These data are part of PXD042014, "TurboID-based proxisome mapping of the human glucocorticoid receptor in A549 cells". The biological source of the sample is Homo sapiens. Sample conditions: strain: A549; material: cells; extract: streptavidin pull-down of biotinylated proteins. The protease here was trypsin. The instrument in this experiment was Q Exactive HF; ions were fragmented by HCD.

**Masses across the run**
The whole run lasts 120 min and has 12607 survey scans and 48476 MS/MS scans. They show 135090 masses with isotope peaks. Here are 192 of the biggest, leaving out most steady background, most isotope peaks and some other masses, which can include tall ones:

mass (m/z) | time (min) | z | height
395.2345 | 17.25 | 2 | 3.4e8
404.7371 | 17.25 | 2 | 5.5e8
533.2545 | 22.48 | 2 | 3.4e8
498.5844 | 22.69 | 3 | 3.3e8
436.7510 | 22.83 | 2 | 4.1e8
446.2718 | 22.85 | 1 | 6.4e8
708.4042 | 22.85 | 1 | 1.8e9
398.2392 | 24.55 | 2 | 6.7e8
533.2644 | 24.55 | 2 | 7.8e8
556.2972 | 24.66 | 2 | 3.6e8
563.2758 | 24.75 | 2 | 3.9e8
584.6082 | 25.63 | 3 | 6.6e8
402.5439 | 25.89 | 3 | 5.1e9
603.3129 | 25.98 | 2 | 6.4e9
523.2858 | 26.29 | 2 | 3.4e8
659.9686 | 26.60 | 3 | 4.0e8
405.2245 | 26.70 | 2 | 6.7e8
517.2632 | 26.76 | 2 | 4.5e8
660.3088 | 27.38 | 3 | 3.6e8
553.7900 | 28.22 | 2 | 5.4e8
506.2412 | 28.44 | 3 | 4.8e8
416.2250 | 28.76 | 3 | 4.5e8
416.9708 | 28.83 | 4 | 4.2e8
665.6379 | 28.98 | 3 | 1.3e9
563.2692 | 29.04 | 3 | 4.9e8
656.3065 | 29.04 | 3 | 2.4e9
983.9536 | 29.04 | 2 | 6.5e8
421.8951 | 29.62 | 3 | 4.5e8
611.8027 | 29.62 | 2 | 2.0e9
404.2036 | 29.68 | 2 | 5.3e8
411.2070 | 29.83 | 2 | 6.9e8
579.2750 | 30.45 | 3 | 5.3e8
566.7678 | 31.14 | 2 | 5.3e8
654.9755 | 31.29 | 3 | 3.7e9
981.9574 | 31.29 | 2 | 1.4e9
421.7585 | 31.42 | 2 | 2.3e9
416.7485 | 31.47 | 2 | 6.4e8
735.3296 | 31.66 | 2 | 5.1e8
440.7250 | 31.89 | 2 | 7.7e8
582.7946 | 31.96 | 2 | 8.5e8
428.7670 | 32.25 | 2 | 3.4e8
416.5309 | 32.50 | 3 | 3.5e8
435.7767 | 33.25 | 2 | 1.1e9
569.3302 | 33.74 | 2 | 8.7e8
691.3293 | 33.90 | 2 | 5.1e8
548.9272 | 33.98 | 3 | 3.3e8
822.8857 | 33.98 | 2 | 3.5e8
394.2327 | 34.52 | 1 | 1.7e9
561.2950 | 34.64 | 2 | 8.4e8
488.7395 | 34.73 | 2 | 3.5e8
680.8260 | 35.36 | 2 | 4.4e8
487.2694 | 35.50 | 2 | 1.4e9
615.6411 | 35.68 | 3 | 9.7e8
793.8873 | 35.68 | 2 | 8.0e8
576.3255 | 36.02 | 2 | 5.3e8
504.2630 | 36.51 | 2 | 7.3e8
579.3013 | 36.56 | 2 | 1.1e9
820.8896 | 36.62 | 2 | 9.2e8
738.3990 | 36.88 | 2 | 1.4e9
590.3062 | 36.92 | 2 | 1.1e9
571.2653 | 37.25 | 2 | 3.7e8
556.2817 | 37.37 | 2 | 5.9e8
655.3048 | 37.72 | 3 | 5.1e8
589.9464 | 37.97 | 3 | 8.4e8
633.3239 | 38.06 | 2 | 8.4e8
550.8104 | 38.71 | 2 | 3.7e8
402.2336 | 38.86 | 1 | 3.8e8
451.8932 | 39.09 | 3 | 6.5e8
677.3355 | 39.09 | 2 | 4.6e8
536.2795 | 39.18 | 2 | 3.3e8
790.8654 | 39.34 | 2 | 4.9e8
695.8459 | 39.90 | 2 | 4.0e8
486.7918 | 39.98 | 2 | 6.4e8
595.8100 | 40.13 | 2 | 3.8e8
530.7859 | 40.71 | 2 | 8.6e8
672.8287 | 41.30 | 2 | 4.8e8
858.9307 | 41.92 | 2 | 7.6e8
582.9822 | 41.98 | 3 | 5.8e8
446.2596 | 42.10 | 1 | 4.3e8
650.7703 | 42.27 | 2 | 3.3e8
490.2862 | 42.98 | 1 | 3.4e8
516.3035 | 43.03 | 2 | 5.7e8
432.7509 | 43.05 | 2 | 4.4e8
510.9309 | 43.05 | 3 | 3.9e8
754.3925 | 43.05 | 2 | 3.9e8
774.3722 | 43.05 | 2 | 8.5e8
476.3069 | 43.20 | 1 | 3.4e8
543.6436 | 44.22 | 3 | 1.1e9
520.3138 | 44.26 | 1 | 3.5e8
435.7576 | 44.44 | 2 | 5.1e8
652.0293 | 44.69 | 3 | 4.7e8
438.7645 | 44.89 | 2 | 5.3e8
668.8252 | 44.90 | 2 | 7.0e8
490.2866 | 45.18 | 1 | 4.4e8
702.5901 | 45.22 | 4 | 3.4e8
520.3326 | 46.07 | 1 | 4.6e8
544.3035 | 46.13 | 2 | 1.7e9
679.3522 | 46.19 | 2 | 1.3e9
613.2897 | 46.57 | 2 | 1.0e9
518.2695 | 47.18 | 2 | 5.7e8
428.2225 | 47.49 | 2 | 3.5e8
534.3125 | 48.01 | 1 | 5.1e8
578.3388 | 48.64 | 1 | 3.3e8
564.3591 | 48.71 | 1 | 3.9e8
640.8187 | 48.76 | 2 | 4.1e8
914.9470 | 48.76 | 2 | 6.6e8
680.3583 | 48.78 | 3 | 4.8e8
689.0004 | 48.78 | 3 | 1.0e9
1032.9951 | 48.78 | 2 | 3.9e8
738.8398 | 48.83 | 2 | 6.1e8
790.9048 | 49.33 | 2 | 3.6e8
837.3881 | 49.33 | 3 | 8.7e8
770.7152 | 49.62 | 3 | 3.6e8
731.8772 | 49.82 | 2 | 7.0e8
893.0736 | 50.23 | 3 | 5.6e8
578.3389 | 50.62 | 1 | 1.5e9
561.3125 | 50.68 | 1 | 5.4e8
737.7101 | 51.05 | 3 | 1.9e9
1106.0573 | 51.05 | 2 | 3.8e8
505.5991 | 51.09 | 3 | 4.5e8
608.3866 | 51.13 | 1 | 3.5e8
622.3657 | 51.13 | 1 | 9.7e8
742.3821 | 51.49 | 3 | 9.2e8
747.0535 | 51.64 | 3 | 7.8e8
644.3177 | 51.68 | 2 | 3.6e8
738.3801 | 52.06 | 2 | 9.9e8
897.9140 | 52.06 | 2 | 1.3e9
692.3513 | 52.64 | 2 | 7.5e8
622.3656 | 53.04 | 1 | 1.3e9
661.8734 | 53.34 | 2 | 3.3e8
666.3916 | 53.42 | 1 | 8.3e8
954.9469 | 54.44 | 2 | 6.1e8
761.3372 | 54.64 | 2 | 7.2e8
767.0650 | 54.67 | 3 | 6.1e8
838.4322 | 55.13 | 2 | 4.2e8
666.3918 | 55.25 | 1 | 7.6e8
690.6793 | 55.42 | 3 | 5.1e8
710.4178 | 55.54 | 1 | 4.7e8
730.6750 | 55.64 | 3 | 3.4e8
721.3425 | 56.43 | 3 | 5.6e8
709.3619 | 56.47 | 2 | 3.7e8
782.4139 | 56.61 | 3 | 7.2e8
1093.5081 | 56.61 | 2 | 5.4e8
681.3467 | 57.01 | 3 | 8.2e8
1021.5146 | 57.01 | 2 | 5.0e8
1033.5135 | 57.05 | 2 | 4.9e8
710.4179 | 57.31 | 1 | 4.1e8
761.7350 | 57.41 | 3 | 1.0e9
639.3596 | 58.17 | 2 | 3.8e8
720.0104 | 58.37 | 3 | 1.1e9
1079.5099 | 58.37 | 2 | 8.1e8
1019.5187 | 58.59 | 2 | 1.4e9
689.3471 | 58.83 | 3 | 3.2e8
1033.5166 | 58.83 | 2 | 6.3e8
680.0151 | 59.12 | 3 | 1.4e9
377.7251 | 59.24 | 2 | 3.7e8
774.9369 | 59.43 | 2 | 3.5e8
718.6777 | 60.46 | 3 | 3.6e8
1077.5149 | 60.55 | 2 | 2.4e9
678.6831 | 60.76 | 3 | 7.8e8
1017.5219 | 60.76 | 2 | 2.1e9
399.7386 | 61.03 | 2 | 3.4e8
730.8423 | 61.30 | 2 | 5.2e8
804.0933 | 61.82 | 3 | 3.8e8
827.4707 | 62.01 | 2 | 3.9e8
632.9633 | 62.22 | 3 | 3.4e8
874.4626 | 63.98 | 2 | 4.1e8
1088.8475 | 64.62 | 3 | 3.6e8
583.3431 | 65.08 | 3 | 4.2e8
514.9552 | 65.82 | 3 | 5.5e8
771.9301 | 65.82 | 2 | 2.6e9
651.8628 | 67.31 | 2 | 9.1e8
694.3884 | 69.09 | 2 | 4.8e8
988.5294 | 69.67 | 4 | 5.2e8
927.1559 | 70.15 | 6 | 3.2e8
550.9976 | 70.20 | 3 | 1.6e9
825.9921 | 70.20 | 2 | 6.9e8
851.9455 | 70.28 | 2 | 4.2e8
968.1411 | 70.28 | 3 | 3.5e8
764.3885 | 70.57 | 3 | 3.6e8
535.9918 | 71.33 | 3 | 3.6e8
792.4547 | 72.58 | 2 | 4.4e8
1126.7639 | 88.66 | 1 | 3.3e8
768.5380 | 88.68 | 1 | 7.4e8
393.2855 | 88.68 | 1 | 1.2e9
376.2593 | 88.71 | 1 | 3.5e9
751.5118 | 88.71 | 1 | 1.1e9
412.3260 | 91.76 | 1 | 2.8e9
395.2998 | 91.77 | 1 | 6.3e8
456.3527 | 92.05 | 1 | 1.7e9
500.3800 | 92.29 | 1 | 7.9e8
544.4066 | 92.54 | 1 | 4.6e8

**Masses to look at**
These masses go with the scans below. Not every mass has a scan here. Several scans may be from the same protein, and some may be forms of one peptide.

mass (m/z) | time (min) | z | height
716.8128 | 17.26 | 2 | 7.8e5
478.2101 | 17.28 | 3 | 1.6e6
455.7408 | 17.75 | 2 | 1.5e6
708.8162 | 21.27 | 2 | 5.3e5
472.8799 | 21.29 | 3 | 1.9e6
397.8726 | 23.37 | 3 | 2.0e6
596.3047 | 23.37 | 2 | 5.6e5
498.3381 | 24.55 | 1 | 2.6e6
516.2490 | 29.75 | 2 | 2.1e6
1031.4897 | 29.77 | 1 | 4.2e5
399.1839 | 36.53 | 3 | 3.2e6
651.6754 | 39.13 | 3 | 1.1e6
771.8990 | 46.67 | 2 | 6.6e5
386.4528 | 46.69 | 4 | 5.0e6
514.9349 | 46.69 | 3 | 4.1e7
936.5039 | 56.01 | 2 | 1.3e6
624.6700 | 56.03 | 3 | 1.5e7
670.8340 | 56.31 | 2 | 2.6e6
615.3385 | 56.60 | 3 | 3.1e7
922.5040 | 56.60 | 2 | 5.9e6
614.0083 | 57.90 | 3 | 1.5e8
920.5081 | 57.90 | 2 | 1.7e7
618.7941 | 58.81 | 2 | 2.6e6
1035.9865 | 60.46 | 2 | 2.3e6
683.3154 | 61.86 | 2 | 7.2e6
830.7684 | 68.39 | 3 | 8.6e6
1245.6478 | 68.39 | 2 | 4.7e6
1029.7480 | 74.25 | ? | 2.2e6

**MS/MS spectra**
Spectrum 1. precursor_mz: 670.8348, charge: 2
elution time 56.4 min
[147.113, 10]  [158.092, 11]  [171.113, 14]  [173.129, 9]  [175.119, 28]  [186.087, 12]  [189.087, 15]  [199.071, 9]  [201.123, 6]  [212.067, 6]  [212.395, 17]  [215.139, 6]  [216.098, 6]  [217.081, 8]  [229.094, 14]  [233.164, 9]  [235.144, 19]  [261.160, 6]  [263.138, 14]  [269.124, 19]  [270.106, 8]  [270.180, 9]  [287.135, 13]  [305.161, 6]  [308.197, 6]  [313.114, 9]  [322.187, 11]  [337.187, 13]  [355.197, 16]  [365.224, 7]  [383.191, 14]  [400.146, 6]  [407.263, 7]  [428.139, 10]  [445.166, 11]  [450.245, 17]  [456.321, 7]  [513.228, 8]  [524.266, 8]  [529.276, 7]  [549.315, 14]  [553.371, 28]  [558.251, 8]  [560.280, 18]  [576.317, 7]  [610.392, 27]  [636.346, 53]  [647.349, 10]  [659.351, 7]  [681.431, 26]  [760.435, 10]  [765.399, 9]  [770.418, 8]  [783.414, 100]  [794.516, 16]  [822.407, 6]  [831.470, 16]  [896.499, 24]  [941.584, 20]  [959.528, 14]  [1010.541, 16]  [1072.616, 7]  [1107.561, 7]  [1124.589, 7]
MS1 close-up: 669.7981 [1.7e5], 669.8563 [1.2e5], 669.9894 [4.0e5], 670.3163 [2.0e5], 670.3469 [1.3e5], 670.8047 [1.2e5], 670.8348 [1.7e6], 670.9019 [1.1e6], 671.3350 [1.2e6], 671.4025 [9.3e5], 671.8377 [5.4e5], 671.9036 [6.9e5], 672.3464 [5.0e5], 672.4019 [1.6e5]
Peak annotations:
* 175.119 = y1 +R
* 322.187 = y2 +F
* 450.245 = y3 +Q
* 549.315 = y4 +V
* 636.346 = y5 +S
* 783.414 = y6 +F
* 896.499 = y7 +L
* 1010.541 = y8 +N
* 1124.589 = y9 +N
* 217.081 = b2 +DT
* 445.166 = b4 +NN
* 558.251 = b5 +L
* 158.092 = y1-NH3
* 305.161 = y2-NH3
* 765.399 = y6-H2O
* 1107.561 = y9-NH3
* 199.071 = b2-H2O
* 313.114 = b3-H2O
* 428.139 = b4-NH3
* 189.087 = a2
* 216.098 = int TN
* 229.094 = int NN
* 233.164 = int LF-CO
* 261.160 = int LF
Candidate sequences: {"DTNNLFSVQFR": 0.99}
Protein: Presequence protease, mitochondrial (PITRM1, Q5JRX3)

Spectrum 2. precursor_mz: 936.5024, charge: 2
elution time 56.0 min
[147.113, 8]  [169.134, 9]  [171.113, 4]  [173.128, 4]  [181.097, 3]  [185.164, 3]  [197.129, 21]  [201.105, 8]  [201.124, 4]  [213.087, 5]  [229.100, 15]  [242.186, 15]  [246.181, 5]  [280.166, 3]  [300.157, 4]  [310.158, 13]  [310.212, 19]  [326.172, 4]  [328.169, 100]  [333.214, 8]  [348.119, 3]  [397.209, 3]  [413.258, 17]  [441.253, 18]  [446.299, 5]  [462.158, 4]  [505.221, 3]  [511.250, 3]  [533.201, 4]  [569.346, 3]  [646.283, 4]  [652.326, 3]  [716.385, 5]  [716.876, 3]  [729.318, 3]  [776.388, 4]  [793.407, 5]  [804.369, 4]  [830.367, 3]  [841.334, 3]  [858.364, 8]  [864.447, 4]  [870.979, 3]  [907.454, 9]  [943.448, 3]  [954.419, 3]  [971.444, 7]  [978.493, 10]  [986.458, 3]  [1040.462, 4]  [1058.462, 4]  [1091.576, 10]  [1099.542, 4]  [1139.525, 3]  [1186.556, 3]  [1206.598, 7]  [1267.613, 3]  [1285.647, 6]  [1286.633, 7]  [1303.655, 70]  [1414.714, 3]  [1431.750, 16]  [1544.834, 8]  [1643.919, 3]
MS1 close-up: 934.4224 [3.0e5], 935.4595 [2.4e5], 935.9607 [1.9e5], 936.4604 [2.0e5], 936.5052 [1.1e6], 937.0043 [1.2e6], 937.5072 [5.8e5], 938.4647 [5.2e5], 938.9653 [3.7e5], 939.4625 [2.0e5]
Peak annotations:
* 147.113 = y1 +K
* 246.181 = y2 +V
* 333.214 = y3 +S
* 446.299 = y4 +L
* 793.407 = y6 +W(diox)E
* 907.454 = y7 +N
* 978.493 = y8 +A
* 1091.576 = y9 +I
* 1206.598 = y10 +D
* 1303.655 = y11 +P
* 652.326 = y11^2
* 1431.750 = y12 +K
* 716.385 = y12^2
* 1544.834 = y13 +I
* 1643.919 = y14 +V
* 870.979 = y15^2 +P
* 229.100 = b2 +MP
* 328.169 = b3 +V
* 441.253 = b4 +I
* 569.346 = b5 +K
* 776.388 = y6-NH3
* 1285.647 = y11-H2O
* 1286.633 = y11-NH3
* 1414.714 = y12-NH3
* 310.158 = b3-H2O
* 201.105 = a2
* 413.258 = a4
* 169.134 = int PV-CO
* 173.128 = int LS-CO
* 197.129 = int PV
* 201.124 = int LS
* 213.087 = int PD
* 242.186 = int IK
* 300.157 = int DIA
* 310.212 = int PVI
* 326.172 = int PDI
* 348.119 = int W(diox)E
* 397.209 = int PDIA
* 511.250 = int PDIAN
* 533.201 = int ANW(diox)E
* 729.318 = int PDIANW(diox)
Candidate sequences: {"MPVIKPDIANW(diox)ELSVK": 0.90}
Protein: Propionyl-CoA carboxylase alpha chain, mitochondrial (PCCA, P05165)

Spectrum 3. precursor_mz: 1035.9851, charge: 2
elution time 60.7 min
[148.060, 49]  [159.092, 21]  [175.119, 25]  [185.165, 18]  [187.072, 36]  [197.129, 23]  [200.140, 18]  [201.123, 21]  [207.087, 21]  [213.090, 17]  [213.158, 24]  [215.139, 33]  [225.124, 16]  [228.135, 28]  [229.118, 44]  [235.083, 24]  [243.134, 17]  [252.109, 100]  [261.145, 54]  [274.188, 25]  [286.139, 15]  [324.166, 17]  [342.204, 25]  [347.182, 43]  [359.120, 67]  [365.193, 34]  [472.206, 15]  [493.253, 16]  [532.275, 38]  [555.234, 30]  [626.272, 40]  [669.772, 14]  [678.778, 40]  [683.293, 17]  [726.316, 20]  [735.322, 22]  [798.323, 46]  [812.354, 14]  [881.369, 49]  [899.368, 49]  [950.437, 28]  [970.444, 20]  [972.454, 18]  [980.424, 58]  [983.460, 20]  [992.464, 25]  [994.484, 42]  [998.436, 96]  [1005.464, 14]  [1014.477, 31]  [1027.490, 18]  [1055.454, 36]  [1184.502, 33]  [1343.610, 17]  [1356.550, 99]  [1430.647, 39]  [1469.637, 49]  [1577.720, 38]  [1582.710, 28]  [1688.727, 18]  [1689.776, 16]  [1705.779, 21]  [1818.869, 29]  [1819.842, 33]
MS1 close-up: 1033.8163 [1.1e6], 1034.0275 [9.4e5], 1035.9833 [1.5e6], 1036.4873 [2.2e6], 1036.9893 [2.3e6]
Peak annotations:
* 148.060 = y1 +E
* 261.145 = y2 +L
* 992.464 = y19^2
* 324.166 = b3 +SVH
* 555.234 = b5 +CQ
* 626.272 = b6 +A
* 683.293 = b7 +G
* 798.323 = b8 +D
* 899.368 = b9 +T
* 998.436 = b10 +V
* 1055.454 = b11 +G
* 1184.502 = b12 +E
* 1356.550 = b14 +GD
* 678.778 = b14^2
* 1469.637 = b15 +L
* 735.322 = b15^2
* 1582.710 = b16 +L
* 243.134 = y2-H2O
* 983.460 = y19-H2O^2
* 980.424 = b10-H2O
* 669.772 = b14-H2O^2
* 726.316 = b15-H2O^2
* 970.444 = a10
* 185.165 = int LV-CO
* 187.072 = int GE
* 201.123 = int TV
* 213.158 = int LV
* 229.118 = int DL
* 286.139 = int VGE
* 342.204 = int DLL
* 359.120 = int GEGD
Candidate sequences: {"SVHCQAGDTVGEGDLLVELE": 0.99}
Protein: Propionyl-CoA carboxylase alpha chain, mitochondrial (PCCA, P05165)

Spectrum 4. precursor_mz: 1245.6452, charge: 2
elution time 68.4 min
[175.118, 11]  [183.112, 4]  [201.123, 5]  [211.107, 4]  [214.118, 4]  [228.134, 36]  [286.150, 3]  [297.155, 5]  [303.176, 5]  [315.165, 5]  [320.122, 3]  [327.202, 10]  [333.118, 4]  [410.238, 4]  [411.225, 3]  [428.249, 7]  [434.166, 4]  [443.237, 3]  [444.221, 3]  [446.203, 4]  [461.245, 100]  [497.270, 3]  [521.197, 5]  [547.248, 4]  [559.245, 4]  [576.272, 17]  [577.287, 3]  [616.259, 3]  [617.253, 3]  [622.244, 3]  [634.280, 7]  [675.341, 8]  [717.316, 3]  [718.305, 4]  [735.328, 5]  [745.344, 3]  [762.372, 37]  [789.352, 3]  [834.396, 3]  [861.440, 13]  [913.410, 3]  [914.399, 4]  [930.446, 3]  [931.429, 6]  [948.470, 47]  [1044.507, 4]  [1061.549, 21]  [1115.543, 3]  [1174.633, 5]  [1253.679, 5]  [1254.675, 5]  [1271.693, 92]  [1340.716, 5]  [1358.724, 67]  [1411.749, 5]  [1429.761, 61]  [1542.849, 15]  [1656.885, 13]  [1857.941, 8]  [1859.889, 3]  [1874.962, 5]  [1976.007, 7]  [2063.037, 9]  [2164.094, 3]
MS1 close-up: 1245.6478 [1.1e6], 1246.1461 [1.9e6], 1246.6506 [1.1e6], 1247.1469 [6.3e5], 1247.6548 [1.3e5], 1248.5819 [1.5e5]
Peak annotations:
* 175.118 = y1 +R
* 303.176 = y2 +Q
* 461.245 = y4 +GT
* 576.272 = y5 +D
* 675.341 = y6 +V
* 762.372 = y7 +S
* 861.440 = y8 +V
* 948.470 = y9 +S
* 1061.549 = y10 +L
* 1174.633 = y11 +L
* 1271.693 = y12 +P
* 1358.724 = y13 +S
* 1429.761 = y14 +A
* 1542.849 = y15 +L
* 1656.885 = y16 +N
* 1874.962 = y17 +W(diox)
* 1976.007 = y18 +T
* 2063.037 = y19 +S
* 2164.094 = y20 +T
* 228.134 = b2 +LN
* 327.202 = b3 +V
* 428.249 = b4 +T
* 834.396 = b7 +STW(diox)
* 286.150 = y2-NH3
* 443.237 = y4-H2O
* 444.221 = y4-NH3
* 559.245 = y5-NH3
* 745.344 = y7-NH3
* 1253.679 = y12-H2O
* 1254.675 = y12-NH3
* 1340.716 = y13-H2O
* 1857.941 = y17-NH3
* 211.107 = b2-NH3
* 410.238 = b4-H2O
* 411.225 = b4-NH3
* 497.270 = b5-H2O
* 1115.543 = b10-NH3
* 183.112 = int VT-H2O
* 201.123 = int VT
* 214.118 = int NV
* 297.155 = int NVT-H2O
* 315.165 = int NVT
* 320.122 = int TW(diox)
* 333.118 = int W(diox)N
* 434.166 = int TW(diox)N
* 446.203 = int W(diox)NL
* 521.197 = int STW(diox)N
* 547.248 = int TW(diox)NL
Candidate sequences: {"LNVTSTW(diox)NLASPLLSVSVDGTQR": 0.90}
Protein: Propionyl-CoA carboxylase alpha chain, mitochondrial (PCCA, P05165)

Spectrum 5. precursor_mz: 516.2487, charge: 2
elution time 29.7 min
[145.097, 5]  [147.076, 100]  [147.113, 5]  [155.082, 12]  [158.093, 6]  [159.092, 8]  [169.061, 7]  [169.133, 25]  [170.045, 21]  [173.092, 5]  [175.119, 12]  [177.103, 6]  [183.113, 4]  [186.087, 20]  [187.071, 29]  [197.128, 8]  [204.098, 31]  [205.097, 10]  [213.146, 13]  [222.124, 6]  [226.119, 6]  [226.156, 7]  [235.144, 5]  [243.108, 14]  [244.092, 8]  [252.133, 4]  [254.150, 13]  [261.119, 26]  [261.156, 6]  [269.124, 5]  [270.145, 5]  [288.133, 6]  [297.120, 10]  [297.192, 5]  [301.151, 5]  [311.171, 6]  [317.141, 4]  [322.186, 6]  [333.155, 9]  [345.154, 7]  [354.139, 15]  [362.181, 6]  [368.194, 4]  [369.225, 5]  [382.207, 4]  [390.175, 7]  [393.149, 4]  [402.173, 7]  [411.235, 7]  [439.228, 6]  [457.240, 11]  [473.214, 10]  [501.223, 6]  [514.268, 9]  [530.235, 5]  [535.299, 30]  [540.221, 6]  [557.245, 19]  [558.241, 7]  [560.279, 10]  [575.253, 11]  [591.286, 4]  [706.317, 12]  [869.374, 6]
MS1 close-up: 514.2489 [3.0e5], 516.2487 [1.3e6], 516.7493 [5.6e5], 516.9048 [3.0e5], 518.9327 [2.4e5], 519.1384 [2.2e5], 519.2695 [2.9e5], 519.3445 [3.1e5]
Peak annotations:
* 147.076 = y1 +Q
* 204.098 = y2 +G
* 261.119 = y3 +G
* 457.240 = y5 +PV
* 205.097 = b2 +FG
* 333.155 = b3 +Q
* 390.175 = b4 +G
* 575.253 = b7 +GAG
* 186.087 = y2-H2O
* 187.071 = y2-NH3
* 243.108 = y3-H2O
* 244.092 = y3-NH3
* 557.245 = b7-H2O
* 177.103 = a2
* 362.181 = a4
* 155.082 = int GP
* 169.133 = int PV-CO
* 197.128 = int PV
* 226.119 = int AGP
* 254.150 = int GPV
* 311.171 = int GPVG
Candidate sequences: {"FGQGGAGPVGGQ": 0.99}
Protein: Splicing factor, proline- and glutamine-rich (SFPQ, P23246)

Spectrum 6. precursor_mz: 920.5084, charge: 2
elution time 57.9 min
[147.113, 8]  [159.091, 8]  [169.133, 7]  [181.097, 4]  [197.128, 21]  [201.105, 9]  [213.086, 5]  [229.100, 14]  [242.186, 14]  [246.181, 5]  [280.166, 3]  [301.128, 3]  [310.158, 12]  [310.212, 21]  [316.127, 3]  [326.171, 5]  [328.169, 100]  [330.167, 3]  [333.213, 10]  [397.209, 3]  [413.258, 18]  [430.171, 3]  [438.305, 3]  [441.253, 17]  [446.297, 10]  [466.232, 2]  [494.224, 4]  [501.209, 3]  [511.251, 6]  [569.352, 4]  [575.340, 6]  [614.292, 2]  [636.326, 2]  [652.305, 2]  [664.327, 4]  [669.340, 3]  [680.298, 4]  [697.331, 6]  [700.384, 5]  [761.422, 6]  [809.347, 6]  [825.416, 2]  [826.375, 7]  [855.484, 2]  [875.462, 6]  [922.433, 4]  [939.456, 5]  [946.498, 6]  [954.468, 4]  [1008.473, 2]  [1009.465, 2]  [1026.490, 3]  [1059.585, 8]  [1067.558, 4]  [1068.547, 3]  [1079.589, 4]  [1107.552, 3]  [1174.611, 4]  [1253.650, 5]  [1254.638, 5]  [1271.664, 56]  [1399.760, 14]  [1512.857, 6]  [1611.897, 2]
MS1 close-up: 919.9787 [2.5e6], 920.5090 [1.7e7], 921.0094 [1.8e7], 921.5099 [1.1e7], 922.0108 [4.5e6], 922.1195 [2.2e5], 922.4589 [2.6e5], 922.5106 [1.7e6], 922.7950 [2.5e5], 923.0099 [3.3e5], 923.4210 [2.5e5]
Relative to scan 2, this peptide measures about 31.99 Da lighter. Shared peaks include that scan's b2, b3, b4, b5, y1, y2, y3 and y4. Moved by the same mass: scan 2's y6 to 761.422, y7 to 875.462, y8 to 946.498, y9 to 1059.585, y10 to 1174.611.
Peak annotations:
* 147.113 = y1 +K
* 246.181 = y2 +V
* 333.213 = y3 +S
* 446.297 = y4 +L
* 575.340 = y5 +E
* 761.422 = y6 +W
* 875.462 = y7 +N
* 946.498 = y8 +A
* 1059.585 = y9 +I
* 1174.611 = y10 +D
* 1271.664 = y11 +P
* 1399.760 = y12 +K
* 700.384 = y12^2
* 1512.857 = y13 +I
* 1611.897 = y14 +V
* 229.100 = b2 +MP
* 328.169 = b3 +V
* 441.253 = b4 +I
* 569.352 = b5 +K
* 1079.589 = b10
* 1253.650 = y11-H2O
* 1254.638 = y11-NH3
* 310.158 = b3-H2O
* 201.105 = a2
* 413.258 = a4
* 169.133 = int PV-CO
* 197.128 = int PV
* 213.086 = int PD
* 242.186 = int IK
* 301.128 = int NW
* 310.212 = int PVI
* 316.127 = int WE
* 326.171 = int PDI
* 330.167 = int ELS
* 397.209 = int PDIA
* 430.171 = int NWE
* 438.305 = int PVIK
* 501.209 = int ANWE
* 511.251 = int PDIAN
* 697.331 = int PDIANW
* 159.091 = immonium W
Candidate sequences: {"MPVIKPDIANWELSVK": 0.99}
Protein: Propionyl-CoA carboxylase alpha chain, mitochondrial (PCCA, P05165)

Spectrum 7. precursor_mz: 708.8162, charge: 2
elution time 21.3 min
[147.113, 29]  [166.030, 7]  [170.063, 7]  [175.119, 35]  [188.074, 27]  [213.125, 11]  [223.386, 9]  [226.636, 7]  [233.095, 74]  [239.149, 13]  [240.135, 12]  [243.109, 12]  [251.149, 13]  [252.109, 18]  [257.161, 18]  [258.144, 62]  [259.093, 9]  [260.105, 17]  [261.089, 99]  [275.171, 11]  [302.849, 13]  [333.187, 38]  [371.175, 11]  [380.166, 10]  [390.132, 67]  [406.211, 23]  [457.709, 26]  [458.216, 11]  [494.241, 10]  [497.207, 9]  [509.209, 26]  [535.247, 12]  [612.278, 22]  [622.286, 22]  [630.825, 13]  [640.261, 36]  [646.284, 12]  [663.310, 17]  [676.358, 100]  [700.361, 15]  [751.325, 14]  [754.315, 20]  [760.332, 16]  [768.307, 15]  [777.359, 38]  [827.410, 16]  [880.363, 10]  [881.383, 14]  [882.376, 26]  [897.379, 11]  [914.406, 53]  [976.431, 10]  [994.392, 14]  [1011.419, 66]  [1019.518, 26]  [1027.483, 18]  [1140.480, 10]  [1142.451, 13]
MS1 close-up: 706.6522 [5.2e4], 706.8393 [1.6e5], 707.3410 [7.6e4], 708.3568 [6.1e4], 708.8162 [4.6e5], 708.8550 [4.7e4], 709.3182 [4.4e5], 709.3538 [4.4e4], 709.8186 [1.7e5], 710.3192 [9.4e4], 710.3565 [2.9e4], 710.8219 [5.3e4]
Peak annotations:
* 147.113 = y1 +K
* 275.171 = y2 +Q
* 406.211 = y3 +M
* 535.247 = y4 +E
* 663.310 = y5 +Q
* 777.359 = y6 +N
* 914.406 = y7 +H
* 457.709 = y7^2
* 1027.483 = y8 +L
* 261.089 = b2 +ME
* 390.132 = b3 +E
* 754.315 = b6 +LHN
* 882.376 = b7 +Q
* 1011.419 = b8 +E
* 1142.451 = b9 +M
* 257.161 = y2-H2O
* 258.144 = y2-NH3
* 646.284 = y5-NH3
* 760.332 = y6-NH3
* 897.379 = y7-NH3
* 994.392 = b8-NH3
* 497.207 = b8-H2O^2
* 233.095 = a2
* 243.109 = int NQ
* 251.149 = int LH
* 252.109 = int HN
* 259.093 = int EE
* 260.105 = int MQ
* 380.166 = int HNQ
* 509.209 = int HNQE
Candidate sequences: {"MEELHNQEMQK": 0.99}
Protein: Splicing factor, proline- and glutamine-rich (SFPQ, P23246)

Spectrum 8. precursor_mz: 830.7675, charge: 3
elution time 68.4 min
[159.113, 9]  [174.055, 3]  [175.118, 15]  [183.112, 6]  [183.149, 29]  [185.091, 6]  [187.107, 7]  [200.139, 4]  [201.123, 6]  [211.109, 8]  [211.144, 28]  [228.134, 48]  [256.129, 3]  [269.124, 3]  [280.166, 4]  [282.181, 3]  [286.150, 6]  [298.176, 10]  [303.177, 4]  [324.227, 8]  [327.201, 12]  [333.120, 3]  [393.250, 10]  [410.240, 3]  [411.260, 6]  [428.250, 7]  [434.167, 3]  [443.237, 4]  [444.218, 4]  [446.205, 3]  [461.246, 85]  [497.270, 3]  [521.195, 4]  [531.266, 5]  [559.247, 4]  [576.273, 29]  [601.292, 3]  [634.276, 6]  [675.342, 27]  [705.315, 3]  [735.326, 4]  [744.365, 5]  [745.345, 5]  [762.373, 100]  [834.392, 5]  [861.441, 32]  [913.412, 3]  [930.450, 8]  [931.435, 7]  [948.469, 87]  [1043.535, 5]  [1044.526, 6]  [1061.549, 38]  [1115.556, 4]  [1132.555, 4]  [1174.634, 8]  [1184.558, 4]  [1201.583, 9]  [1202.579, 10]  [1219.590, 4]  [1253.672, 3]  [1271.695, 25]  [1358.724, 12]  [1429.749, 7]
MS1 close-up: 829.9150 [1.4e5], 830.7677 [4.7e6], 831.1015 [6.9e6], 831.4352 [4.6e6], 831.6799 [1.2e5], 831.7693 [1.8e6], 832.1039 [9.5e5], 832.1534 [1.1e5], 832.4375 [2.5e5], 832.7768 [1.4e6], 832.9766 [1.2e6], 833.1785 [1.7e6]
Same neutral mass as scan 4, at another charge and at about the same time. Recurring here: scan 4's y6, y7, y8, y9, y10, y11, y12 and y13.
Peak annotations:
* 175.118 = y1 +R
* 303.177 = y2 +Q
* 461.246 = y4 +GT
* 576.273 = y5 +D
* 675.342 = y6 +V
* 762.373 = y7 +S
* 861.441 = y8 +V
* 948.469 = y9 +S
* 1061.549 = y10 +L
* 1174.634 = y11 +L
* 1271.695 = y12 +P
* 1358.724 = y13 +S
* 228.134 = b2 +LN
* 327.201 = b3 +V
* 428.250 = b4 +T
* 834.392 = b7 +STW(diox)
* 1132.555 = b10 +NLA
* 1219.590 = b11 +S
* 286.150 = y2-NH3
* 443.237 = y4-H2O
* 444.218 = y4-NH3
* 559.247 = y5-NH3
* 744.365 = y7-H2O
* 745.345 = y7-NH3
* 1044.526 = y10-NH3
* 1253.672 = y12-H2O
* 211.109 = b2-NH3
* 410.240 = b4-H2O
* 497.270 = b5-H2O
* 1201.583 = b11-H2O
* 200.139 = a2
* 159.113 = int SV-CO
* 183.112 = int VT-H2O
* 183.149 = int PL-CO
* 185.091 = int SP
* 187.107 = int SV
* 201.123 = int VT
* 211.144 = int PL
* 256.129 = int ASP
* 280.166 = int SPL-H2O
* 298.176 = int SPL
* 324.227 = int PLL
* 333.120 = int W(diox)N
* 411.260 = int SPLL
* 434.167 = int TW(diox)N
* 446.205 = int W(diox)NL
* 521.195 = int STW(diox)N
* 1202.579 = b11-H2O iso1
Candidate sequences: {"LNVTSTW(diox)NLASPLLSVSVDGTQR": 0.85}
Protein: Propionyl-CoA carboxylase alpha chain, mitochondrial (PCCA, P05165)

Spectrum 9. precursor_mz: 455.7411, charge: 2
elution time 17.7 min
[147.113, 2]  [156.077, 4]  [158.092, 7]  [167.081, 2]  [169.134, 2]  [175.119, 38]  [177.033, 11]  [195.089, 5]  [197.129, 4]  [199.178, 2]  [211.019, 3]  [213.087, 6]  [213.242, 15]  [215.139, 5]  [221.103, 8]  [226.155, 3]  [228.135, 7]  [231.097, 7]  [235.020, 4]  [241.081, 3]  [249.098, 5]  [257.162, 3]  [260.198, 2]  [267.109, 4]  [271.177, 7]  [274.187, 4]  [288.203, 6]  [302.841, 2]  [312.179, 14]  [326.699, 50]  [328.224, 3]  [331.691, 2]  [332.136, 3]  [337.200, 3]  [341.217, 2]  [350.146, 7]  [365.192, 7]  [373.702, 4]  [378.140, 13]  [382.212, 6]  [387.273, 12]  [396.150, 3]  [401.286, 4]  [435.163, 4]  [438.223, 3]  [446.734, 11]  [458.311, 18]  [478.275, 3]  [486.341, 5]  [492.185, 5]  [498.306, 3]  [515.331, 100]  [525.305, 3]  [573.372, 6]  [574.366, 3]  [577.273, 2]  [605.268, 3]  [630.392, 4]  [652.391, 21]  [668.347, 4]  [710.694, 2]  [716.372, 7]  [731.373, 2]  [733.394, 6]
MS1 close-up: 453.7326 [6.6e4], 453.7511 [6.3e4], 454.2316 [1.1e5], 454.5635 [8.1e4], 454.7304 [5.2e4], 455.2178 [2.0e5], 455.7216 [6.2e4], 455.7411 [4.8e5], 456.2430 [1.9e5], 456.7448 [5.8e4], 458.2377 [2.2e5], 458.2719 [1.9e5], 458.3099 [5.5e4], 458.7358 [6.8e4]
Peak annotations:
* 175.119 = y1 +R
* 288.203 = y2 +I
* 401.286 = y3 +L
* 458.311 = y4 +G
* 515.331 = y5 +G
* 652.391 = y6 +H
* 326.699 = y6^2
* 396.150 = b3 +EEH
* 158.092 = y1-NH3
* 271.177 = y2-NH3
* 498.306 = y5-NH3
* 382.212 = y7-H2O^2
* 241.081 = b2-H2O
* 378.140 = b3-H2O
* 435.163 = b4-H2O
* 492.185 = b5-H2O
* 605.268 = b6-H2O
* 231.097 = a2
* 446.734 = p-H2O^2
* 195.089 = int HG
* 228.135 = int GGL
* 249.098 = int EH-H2O
* 267.109 = int EH
* 341.217 = int GGLI
* 365.192 = int HGGL
Candidate sequences: {"EEHGGLIR": 0.99}
Protein: Splicing factor U2AF 65 kDa subunit (U2AF2, P26368)

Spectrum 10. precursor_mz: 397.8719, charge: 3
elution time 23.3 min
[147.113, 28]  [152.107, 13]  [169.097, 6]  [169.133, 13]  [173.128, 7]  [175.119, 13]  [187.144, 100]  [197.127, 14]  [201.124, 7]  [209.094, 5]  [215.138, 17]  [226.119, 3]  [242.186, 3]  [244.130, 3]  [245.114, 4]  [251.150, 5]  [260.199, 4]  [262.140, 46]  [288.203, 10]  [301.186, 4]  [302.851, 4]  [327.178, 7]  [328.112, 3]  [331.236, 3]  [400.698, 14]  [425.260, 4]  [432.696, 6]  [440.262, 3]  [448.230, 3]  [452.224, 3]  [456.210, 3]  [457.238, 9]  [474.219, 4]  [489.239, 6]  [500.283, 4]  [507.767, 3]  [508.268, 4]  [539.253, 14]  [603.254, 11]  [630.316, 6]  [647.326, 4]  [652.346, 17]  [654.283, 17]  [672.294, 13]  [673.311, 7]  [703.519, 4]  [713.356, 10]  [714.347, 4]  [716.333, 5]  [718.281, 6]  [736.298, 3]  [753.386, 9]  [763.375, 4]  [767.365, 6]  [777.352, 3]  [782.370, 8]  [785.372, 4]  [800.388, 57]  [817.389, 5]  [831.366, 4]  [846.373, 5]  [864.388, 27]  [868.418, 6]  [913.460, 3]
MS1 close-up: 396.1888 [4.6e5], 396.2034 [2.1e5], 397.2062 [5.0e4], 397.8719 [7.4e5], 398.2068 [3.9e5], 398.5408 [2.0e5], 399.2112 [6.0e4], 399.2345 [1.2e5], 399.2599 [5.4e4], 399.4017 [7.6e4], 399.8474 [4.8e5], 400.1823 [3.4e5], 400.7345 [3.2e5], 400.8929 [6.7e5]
Peak annotations:
* 147.113 = y1 +K
* 262.140 = y2 +D
* 474.219 = y4 +PD
* 630.316 = y5 +R
* 777.352 = y6 +M(ox)
* 864.388 = y7 +S
* 432.696 = y7^2
* 489.239 = y8^2 +L
* 215.138 = b2 +LT
* 244.130 = y2-H2O
* 245.114 = y2-NH3
* 456.210 = y4-H2O
* 713.356 = y6-CH4SO
* 800.388 = y7-CH4SO
* 846.373 = y7-H2O
* 400.698 = y7-CH4SO^2
* 457.238 = y8-CH4SO^2
* 197.127 = b2-H2O
* 187.144 = a2
* 173.128 = int LS-CO
* 201.124 = int LS
* 328.112 = int PDD
Candidate sequences: {"LTLSM(ox)RPDDK": 0.99}
Protein: Presequence protease, mitochondrial (PITRM1, Q5JRX3)

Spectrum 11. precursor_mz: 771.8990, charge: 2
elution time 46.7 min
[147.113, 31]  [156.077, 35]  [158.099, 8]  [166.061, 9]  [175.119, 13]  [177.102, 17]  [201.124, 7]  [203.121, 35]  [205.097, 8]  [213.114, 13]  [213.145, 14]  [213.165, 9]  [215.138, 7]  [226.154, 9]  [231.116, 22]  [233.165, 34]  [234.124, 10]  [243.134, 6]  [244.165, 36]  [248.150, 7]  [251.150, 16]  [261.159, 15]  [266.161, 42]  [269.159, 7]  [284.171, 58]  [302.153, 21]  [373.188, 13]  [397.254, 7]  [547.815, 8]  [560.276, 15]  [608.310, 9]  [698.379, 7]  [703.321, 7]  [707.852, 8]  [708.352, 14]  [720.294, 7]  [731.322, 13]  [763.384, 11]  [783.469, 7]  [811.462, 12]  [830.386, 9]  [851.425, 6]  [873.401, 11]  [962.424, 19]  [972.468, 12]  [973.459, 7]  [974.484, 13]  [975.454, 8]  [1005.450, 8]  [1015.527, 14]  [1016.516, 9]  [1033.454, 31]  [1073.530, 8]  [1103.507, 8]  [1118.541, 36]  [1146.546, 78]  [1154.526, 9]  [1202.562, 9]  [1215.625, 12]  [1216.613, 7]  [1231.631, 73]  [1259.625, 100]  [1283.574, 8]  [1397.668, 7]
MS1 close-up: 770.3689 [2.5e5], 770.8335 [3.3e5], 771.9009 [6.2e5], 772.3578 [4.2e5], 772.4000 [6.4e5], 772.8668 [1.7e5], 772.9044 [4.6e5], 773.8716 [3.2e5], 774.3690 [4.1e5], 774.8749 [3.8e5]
Peak annotations:
* 147.113 = y1 +K
* 284.171 = y2 +H
* 397.254 = y3 +L
* 547.815 = y9^2
* 205.097 = b2 +GF
* 720.294 = b6
* 962.424 = b8 +IE
* 1033.454 = b9 +A
* 1146.546 = b10 +L
* 1259.625 = b11 +L
* 266.161 = y2-H2O
* 177.102 = a2
* 1118.541 = a10
* 1231.631 = a11
* 763.384 = p-NH3^2
Candidate sequences: {"GFEDDRIEALLHK": 0.99}
Protein: Presequence protease, mitochondrial (PITRM1, Q5JRX3)

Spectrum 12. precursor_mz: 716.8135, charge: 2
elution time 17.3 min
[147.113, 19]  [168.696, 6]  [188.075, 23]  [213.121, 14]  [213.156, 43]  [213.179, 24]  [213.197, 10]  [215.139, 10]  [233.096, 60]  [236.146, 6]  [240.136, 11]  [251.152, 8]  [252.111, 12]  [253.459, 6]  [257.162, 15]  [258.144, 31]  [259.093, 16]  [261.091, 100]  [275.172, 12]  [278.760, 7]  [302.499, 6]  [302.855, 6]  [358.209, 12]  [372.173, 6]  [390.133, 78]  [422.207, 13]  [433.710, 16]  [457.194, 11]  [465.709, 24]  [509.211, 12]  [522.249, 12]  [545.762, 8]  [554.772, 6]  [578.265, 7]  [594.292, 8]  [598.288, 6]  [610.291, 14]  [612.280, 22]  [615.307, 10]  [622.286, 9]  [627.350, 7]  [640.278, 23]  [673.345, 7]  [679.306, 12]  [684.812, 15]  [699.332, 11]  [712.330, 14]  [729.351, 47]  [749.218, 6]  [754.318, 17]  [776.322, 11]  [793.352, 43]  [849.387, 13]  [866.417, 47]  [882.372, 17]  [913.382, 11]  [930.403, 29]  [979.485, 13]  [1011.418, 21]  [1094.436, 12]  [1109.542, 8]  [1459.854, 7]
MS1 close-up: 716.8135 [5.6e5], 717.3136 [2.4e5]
Relative to scan 7, the neutral mass is about 15.99 Da heavier. Shared peaks include scan 7's b2, b3, b6, b7, b8, y1 and y2. Shifted by that mass, divided by the ion's charge: that scan's y3 to 422.207, y5 to 679.306, y6 to 793.352, y7 to 930.403, y7^2 to 465.709.
Peak annotations:
* 147.113 = y1 +K
* 275.172 = y2 +Q
* 422.207 = y3 +M(ox)
* 679.306 = y5 +QE
* 793.352 = y6 +N
* 930.403 = y7 +H
* 465.709 = y7^2
* 522.249 = y8^2 +L
* 261.091 = b2 +ME
* 390.133 = b3 +E
* 640.278 = b5 +LH
* 754.318 = b6 +N
* 882.372 = b7 +Q
* 1011.418 = b8 +E
* 257.162 = y2-H2O
* 258.144 = y2-NH3
* 358.209 = y3-CH4SO
* 615.307 = y5-CH4SO
* 729.351 = y6-CH4SO
* 776.322 = y6-NH3
* 866.417 = y7-CH4SO
* 913.382 = y7-NH3
* 433.710 = y7-CH4SO^2
* 457.194 = y7-NH3^2
* 578.265 = y9-NH3^2
* 233.096 = a2
* 612.280 = a5
* 684.812 = p-CH4SO^2
* 251.152 = int LH
* 252.111 = int HN
* 259.093 = int EE
* 509.211 = int HNQE
Candidate sequences: {"MEELHNQEM(ox)QK": 0.99}
Protein: Splicing factor, proline- and glutamine-rich (SFPQ, P23246)

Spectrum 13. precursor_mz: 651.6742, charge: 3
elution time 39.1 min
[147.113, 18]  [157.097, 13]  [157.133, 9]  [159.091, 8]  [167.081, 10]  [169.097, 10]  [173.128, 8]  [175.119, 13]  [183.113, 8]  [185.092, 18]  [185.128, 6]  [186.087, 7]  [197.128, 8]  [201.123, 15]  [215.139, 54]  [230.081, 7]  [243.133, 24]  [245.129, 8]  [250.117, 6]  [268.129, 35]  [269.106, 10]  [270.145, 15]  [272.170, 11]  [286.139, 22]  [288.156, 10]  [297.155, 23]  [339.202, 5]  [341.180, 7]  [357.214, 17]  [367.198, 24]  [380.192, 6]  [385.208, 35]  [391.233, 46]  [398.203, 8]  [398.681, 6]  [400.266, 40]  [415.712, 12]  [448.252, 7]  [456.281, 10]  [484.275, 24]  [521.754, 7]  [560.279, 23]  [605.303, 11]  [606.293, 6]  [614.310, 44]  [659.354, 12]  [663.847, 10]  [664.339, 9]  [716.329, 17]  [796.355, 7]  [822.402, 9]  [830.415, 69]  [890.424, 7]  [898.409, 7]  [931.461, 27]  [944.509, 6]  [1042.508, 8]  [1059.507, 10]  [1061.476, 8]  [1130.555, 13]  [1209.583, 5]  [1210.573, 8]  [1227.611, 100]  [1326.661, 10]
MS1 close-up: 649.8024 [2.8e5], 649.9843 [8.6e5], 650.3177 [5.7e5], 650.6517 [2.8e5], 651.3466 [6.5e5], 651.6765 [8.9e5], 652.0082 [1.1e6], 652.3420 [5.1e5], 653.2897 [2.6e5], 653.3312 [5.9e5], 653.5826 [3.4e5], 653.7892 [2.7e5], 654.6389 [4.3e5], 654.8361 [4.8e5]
Peak annotations:
* 175.119 = y1 +R
* 272.170 = y2 +P
* 400.266 = y3 +K
* 830.415 = y6 +PW(diox)D
* 415.712 = y6^2
* 931.461 = y7 +T
* 1059.507 = y8 +Q
* 1130.555 = y9 +A
* 1227.611 = y10 +P
* 614.310 = y10^2
* 1326.661 = y11 +V
* 663.847 = y11^2
* 243.133 = b2 +IE
* 716.329 = y5-NH3
* 1042.508 = y8-NH3
* 521.754 = y8-NH3^2
* 1209.583 = y10-H2O
* 1210.573 = y10-NH3
* 605.303 = y10-H2O^2
* 215.139 = a2
* 157.097 = int PS-CO
* 167.081 = int PS-H2O
* 169.097 = int PA
* 173.128 = int TV-CO
* 183.113 = int TV-H2O
* 185.092 = int PS
* 197.128 = int VP
* 201.123 = int TV
* 268.129 = int PST-H2O
* 270.145 = int STV-H2O
* 286.139 = int PST
* 288.156 = int STV
* 297.155 = int PAQ
* 341.180 = int DKP
* 385.208 = int PSTV
* 398.203 = int PAQT
* 484.275 = int PSTVV
* 159.091 = immonium W
Candidate sequences: {"IEPSTVVPAQTPW(diox)DKPR": 0.85}
Protein: Presequence protease, mitochondrial (PITRM1, Q5JRX3)

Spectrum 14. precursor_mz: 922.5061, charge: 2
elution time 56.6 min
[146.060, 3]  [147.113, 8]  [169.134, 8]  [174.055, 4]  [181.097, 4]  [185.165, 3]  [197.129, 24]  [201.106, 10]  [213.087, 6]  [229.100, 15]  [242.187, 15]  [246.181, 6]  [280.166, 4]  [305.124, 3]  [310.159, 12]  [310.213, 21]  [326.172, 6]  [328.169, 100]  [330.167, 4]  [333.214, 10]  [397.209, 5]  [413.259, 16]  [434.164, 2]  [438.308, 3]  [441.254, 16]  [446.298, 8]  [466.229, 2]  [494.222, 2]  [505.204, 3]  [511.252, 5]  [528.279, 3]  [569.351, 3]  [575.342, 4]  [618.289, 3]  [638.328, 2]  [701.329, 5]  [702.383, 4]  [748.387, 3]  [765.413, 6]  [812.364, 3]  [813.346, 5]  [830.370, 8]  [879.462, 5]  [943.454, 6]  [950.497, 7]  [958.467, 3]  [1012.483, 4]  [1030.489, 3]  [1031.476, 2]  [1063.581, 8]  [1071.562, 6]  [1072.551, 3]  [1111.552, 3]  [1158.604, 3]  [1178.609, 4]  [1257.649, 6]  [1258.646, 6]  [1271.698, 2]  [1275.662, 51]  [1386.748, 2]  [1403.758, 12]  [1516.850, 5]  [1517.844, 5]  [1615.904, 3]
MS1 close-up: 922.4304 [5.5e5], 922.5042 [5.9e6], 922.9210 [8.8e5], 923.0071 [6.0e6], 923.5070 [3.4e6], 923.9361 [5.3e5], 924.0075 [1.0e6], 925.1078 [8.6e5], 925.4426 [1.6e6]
Compared with scan 6, the neutral mass is about 4.00 Da heavier. Recurring here: that scan's b3, b4, b5, y1, y2, y3, y4 and y5. Shifted by that mass: scan 6's y6 to 765.413, y7 to 879.462, y8 to 950.497, y9 to 1063.581, y10 to 1178.609.
Peak annotations:
* 147.113 = y1 +K
* 246.181 = y2 +V
* 333.214 = y3 +S
* 446.298 = y4 +L
* 575.342 = y5 +E
* 765.413 = y6 +W(kyn)
* 879.462 = y7 +N
* 950.497 = y8 +A
* 1063.581 = y9 +I
* 1178.609 = y10 +D
* 1275.662 = y11 +P
* 638.328 = y11^2
* 1403.758 = y12 +K
* 702.383 = y12^2
* 1516.850 = y13 +I
* 1615.904 = y14 +V
* 229.100 = b2 +MP
* 328.169 = b3 +V
* 441.254 = b4 +I
* 569.351 = b5 +K
* 748.387 = y6-NH3
* 1257.649 = y11-H2O
* 1258.646 = y11-NH3
* 310.159 = b3-H2O
* 201.106 = a2
* 413.259 = a4
* 169.134 = int PV-CO
* 197.129 = int PV
* 213.087 = int PD
* 242.187 = int IK
* 305.124 = int NW(kyn)
* 310.213 = int PVI
* 326.172 = int PDI
* 330.167 = int ELS
* 397.209 = int PDIA
* 438.308 = int PVIK
* 505.204 = int ANW(kyn)E
* 511.252 = int PDIAN
* 701.329 = int PDIANW(kyn)
* 1517.844 = y13 iso1
Candidate sequences: {"MPVIKPDIANW(kyn)ELSVK": 0.90}
Protein: Propionyl-CoA carboxylase alpha chain, mitochondrial (PCCA, P05165)

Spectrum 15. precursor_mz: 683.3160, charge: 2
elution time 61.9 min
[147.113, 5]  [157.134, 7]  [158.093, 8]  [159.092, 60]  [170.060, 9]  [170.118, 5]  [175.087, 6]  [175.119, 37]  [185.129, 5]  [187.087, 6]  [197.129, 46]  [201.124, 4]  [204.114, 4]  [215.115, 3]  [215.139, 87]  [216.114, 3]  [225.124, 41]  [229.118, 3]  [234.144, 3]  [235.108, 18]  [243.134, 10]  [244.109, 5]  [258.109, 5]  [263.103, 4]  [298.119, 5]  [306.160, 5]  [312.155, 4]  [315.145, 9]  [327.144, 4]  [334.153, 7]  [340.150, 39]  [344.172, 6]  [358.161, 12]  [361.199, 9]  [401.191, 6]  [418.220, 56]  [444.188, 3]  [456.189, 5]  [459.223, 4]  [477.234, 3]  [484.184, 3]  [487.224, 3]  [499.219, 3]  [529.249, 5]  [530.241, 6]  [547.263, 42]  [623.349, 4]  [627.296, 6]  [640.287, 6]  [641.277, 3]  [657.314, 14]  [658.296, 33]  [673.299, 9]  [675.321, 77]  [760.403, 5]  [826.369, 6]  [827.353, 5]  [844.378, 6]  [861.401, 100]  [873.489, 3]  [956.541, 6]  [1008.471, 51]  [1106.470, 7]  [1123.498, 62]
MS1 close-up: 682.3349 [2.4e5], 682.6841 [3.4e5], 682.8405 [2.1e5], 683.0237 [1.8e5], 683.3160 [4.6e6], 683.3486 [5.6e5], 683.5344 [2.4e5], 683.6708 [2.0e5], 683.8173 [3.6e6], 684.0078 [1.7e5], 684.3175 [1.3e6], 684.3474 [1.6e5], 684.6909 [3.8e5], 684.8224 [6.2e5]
Peak annotations:
* 175.119 = y1 +R
* 361.199 = y2 +W
* 418.220 = y3 +G
* 547.263 = y4 +E
* 675.321 = y5 +Q
* 861.401 = y6 +W
* 1008.471 = y7 +F
* 1123.498 = y8 +D
* 243.134 = b2 +EL
* 358.161 = b3 +D
* 158.093 = y1-NH3
* 344.172 = y2-NH3
* 401.191 = y3-NH3
* 529.249 = y4-H2O
* 530.241 = y4-NH3
* 657.314 = y5-H2O
* 658.296 = y5-NH3
* 844.378 = y6-NH3
* 1106.470 = y8-NH3
* 225.124 = b2-H2O
* 340.150 = b3-H2O
* 487.224 = b4-H2O
* 673.299 = b5-H2O
* 215.139 = a2
* 201.124 = int LD-CO
* 216.114 = int GW-CO
* 229.118 = int LD
* 235.108 = int DF-CO
* 244.109 = int GW
* 258.109 = int QE
* 263.103 = int DF
* 306.160 = int FW-CO
* 315.145 = int WQ
* 334.153 = int FW
* 444.188 = int WQE
* 159.092 = immonium W
Candidate sequences: {"ELDFWQEGWR": 0.99}
Protein: Presequence protease, mitochondrial (PITRM1, Q5JRX3)

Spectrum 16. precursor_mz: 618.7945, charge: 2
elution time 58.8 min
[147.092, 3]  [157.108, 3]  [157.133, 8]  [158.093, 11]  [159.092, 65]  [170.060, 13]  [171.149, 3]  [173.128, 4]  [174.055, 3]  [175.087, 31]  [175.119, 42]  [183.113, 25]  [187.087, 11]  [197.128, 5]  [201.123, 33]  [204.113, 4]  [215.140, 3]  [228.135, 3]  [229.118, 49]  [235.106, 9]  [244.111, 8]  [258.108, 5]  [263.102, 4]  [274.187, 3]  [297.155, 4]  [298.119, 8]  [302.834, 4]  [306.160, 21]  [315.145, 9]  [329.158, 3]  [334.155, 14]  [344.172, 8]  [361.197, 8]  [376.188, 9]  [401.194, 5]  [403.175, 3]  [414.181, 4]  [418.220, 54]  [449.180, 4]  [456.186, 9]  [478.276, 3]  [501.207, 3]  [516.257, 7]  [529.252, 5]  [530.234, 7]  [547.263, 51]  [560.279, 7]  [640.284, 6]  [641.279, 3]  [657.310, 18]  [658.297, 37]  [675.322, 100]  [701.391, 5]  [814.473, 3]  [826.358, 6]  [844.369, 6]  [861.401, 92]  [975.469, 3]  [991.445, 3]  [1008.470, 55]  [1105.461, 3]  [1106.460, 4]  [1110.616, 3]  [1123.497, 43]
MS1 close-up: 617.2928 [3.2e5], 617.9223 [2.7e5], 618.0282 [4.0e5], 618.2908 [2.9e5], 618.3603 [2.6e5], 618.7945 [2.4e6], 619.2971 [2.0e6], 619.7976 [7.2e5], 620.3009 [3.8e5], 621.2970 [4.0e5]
Against scan 15, this peptide measures about 129.04 Da lighter. Recurring here: scan 15's y1, y2, y3, y4, y5, y6, y7 and y8. Moved by the same mass: that scan's b3 to 229.118 (b2 here).
Peak annotations:
* 175.119 = y1 +R
* 361.197 = y2 +W
* 418.220 = y3 +G
* 547.263 = y4 +E
* 675.322 = y5 +Q
* 861.401 = y6 +W
* 1008.470 = y7 +F
* 1123.497 = y8 +D
* 229.118 = b2 +LD
* 376.188 = b3 +F
* 157.108 = y1-H2O
* 158.093 = y1-NH3
* 344.172 = y2-NH3
* 401.194 = y3-NH3
* 529.252 = y4-H2O
* 530.234 = y4-NH3
* 657.310 = y5-H2O
* 658.297 = y5-NH3
* 329.158 = y5-H2O^2
* 844.369 = y6-NH3
* 991.445 = y7-NH3
* 1106.460 = y8-NH3
* 201.123 = a2
* 235.106 = int DF-CO
* 244.111 = int GW
* 258.108 = int QE
* 263.102 = int DF
* 306.160 = int FW-CO
* 315.145 = int WQ
* 334.155 = int FW
* 449.180 = int DFW
* 501.207 = int WQEG
* 159.092 = immonium W
Candidate sequences: {"LDFWQEGWR": 0.99}
Protein: Presequence protease, mitochondrial (PITRM1, Q5JRX3)

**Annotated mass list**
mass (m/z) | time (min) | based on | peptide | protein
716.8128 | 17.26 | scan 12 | MEELHNQEM(ox)QK | SFPQ
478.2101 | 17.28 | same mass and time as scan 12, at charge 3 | MEELHNQEM(ox)QK | SFPQ
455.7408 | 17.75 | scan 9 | EEHGGLIR | U2AF2
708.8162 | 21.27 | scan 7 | MEELHNQEMQK | SFPQ
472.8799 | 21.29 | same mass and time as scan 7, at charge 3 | MEELHNQEMQK | SFPQ
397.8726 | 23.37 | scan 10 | LTLSM(ox)RPDDK | PITRM1
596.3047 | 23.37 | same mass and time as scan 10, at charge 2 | LTLSM(ox)RPDDK | PITRM1
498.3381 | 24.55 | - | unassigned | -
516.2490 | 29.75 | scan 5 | FGQGGAGPVGGQ | SFPQ
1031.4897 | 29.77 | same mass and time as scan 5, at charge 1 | FGQGGAGPVGGQ | SFPQ
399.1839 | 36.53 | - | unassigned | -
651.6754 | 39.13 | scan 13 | IEPSTVVPAQTPW(diox)DKPR | PITRM1
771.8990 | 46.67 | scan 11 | GFEDDRIEALLHK | PITRM1
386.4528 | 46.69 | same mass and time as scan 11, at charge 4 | GFEDDRIEALLHK | PITRM1
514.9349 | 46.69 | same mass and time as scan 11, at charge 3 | GFEDDRIEALLHK | PITRM1
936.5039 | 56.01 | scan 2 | MPVIKPDIANW(diox)ELSVK | PCCA
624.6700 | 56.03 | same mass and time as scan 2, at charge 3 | MPVIKPDIANW(diox)ELSVK | PCCA
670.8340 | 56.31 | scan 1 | DTNNLFSVQFR | PITRM1
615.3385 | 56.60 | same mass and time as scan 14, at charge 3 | MPVIKPDIANW(kyn)ELSVK | PCCA
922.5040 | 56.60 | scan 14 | MPVIKPDIANW(kyn)ELSVK | PCCA
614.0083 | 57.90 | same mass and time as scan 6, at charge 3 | MPVIKPDIANWELSVK | PCCA
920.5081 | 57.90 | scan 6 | MPVIKPDIANWELSVK | PCCA
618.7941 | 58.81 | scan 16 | LDFWQEGWR | PITRM1
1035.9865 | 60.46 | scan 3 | SVHCQAGDTVGEGDLLVELE | PCCA
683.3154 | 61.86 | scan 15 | ELDFWQEGWR | PITRM1
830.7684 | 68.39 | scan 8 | LNVTSTW(diox)NLASPLLSVSVDGTQR | PCCA
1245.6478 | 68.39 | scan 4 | LNVTSTW(diox)NLASPLLSVSVDGTQR | PCCA
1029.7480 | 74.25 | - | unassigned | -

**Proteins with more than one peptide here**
- Scans 1, 10, 11, 13, 15 and 16: 6 peptides of Presequence protease, mitochondrial (PITRM1, Q5JRX3). These scans cover residues 83-93, 174-183, 291-307, 419-431 and 500-509 of its 1037 residues.
- Scans 2, 3, 4, 6, 8 and 14: 3 peptides of Propionyl-CoA carboxylase alpha chain, mitochondrial (PCCA, P05165). These scans cover residues 549-564, 590-612 and 709-728 of its 728 residues.
- Scans 5, 7 and 12: 2 peptides of Splicing factor, proline- and glutamine-rich (SFPQ, P23246). These scans cover residues 549-559 and 667-678 of its 707 residues.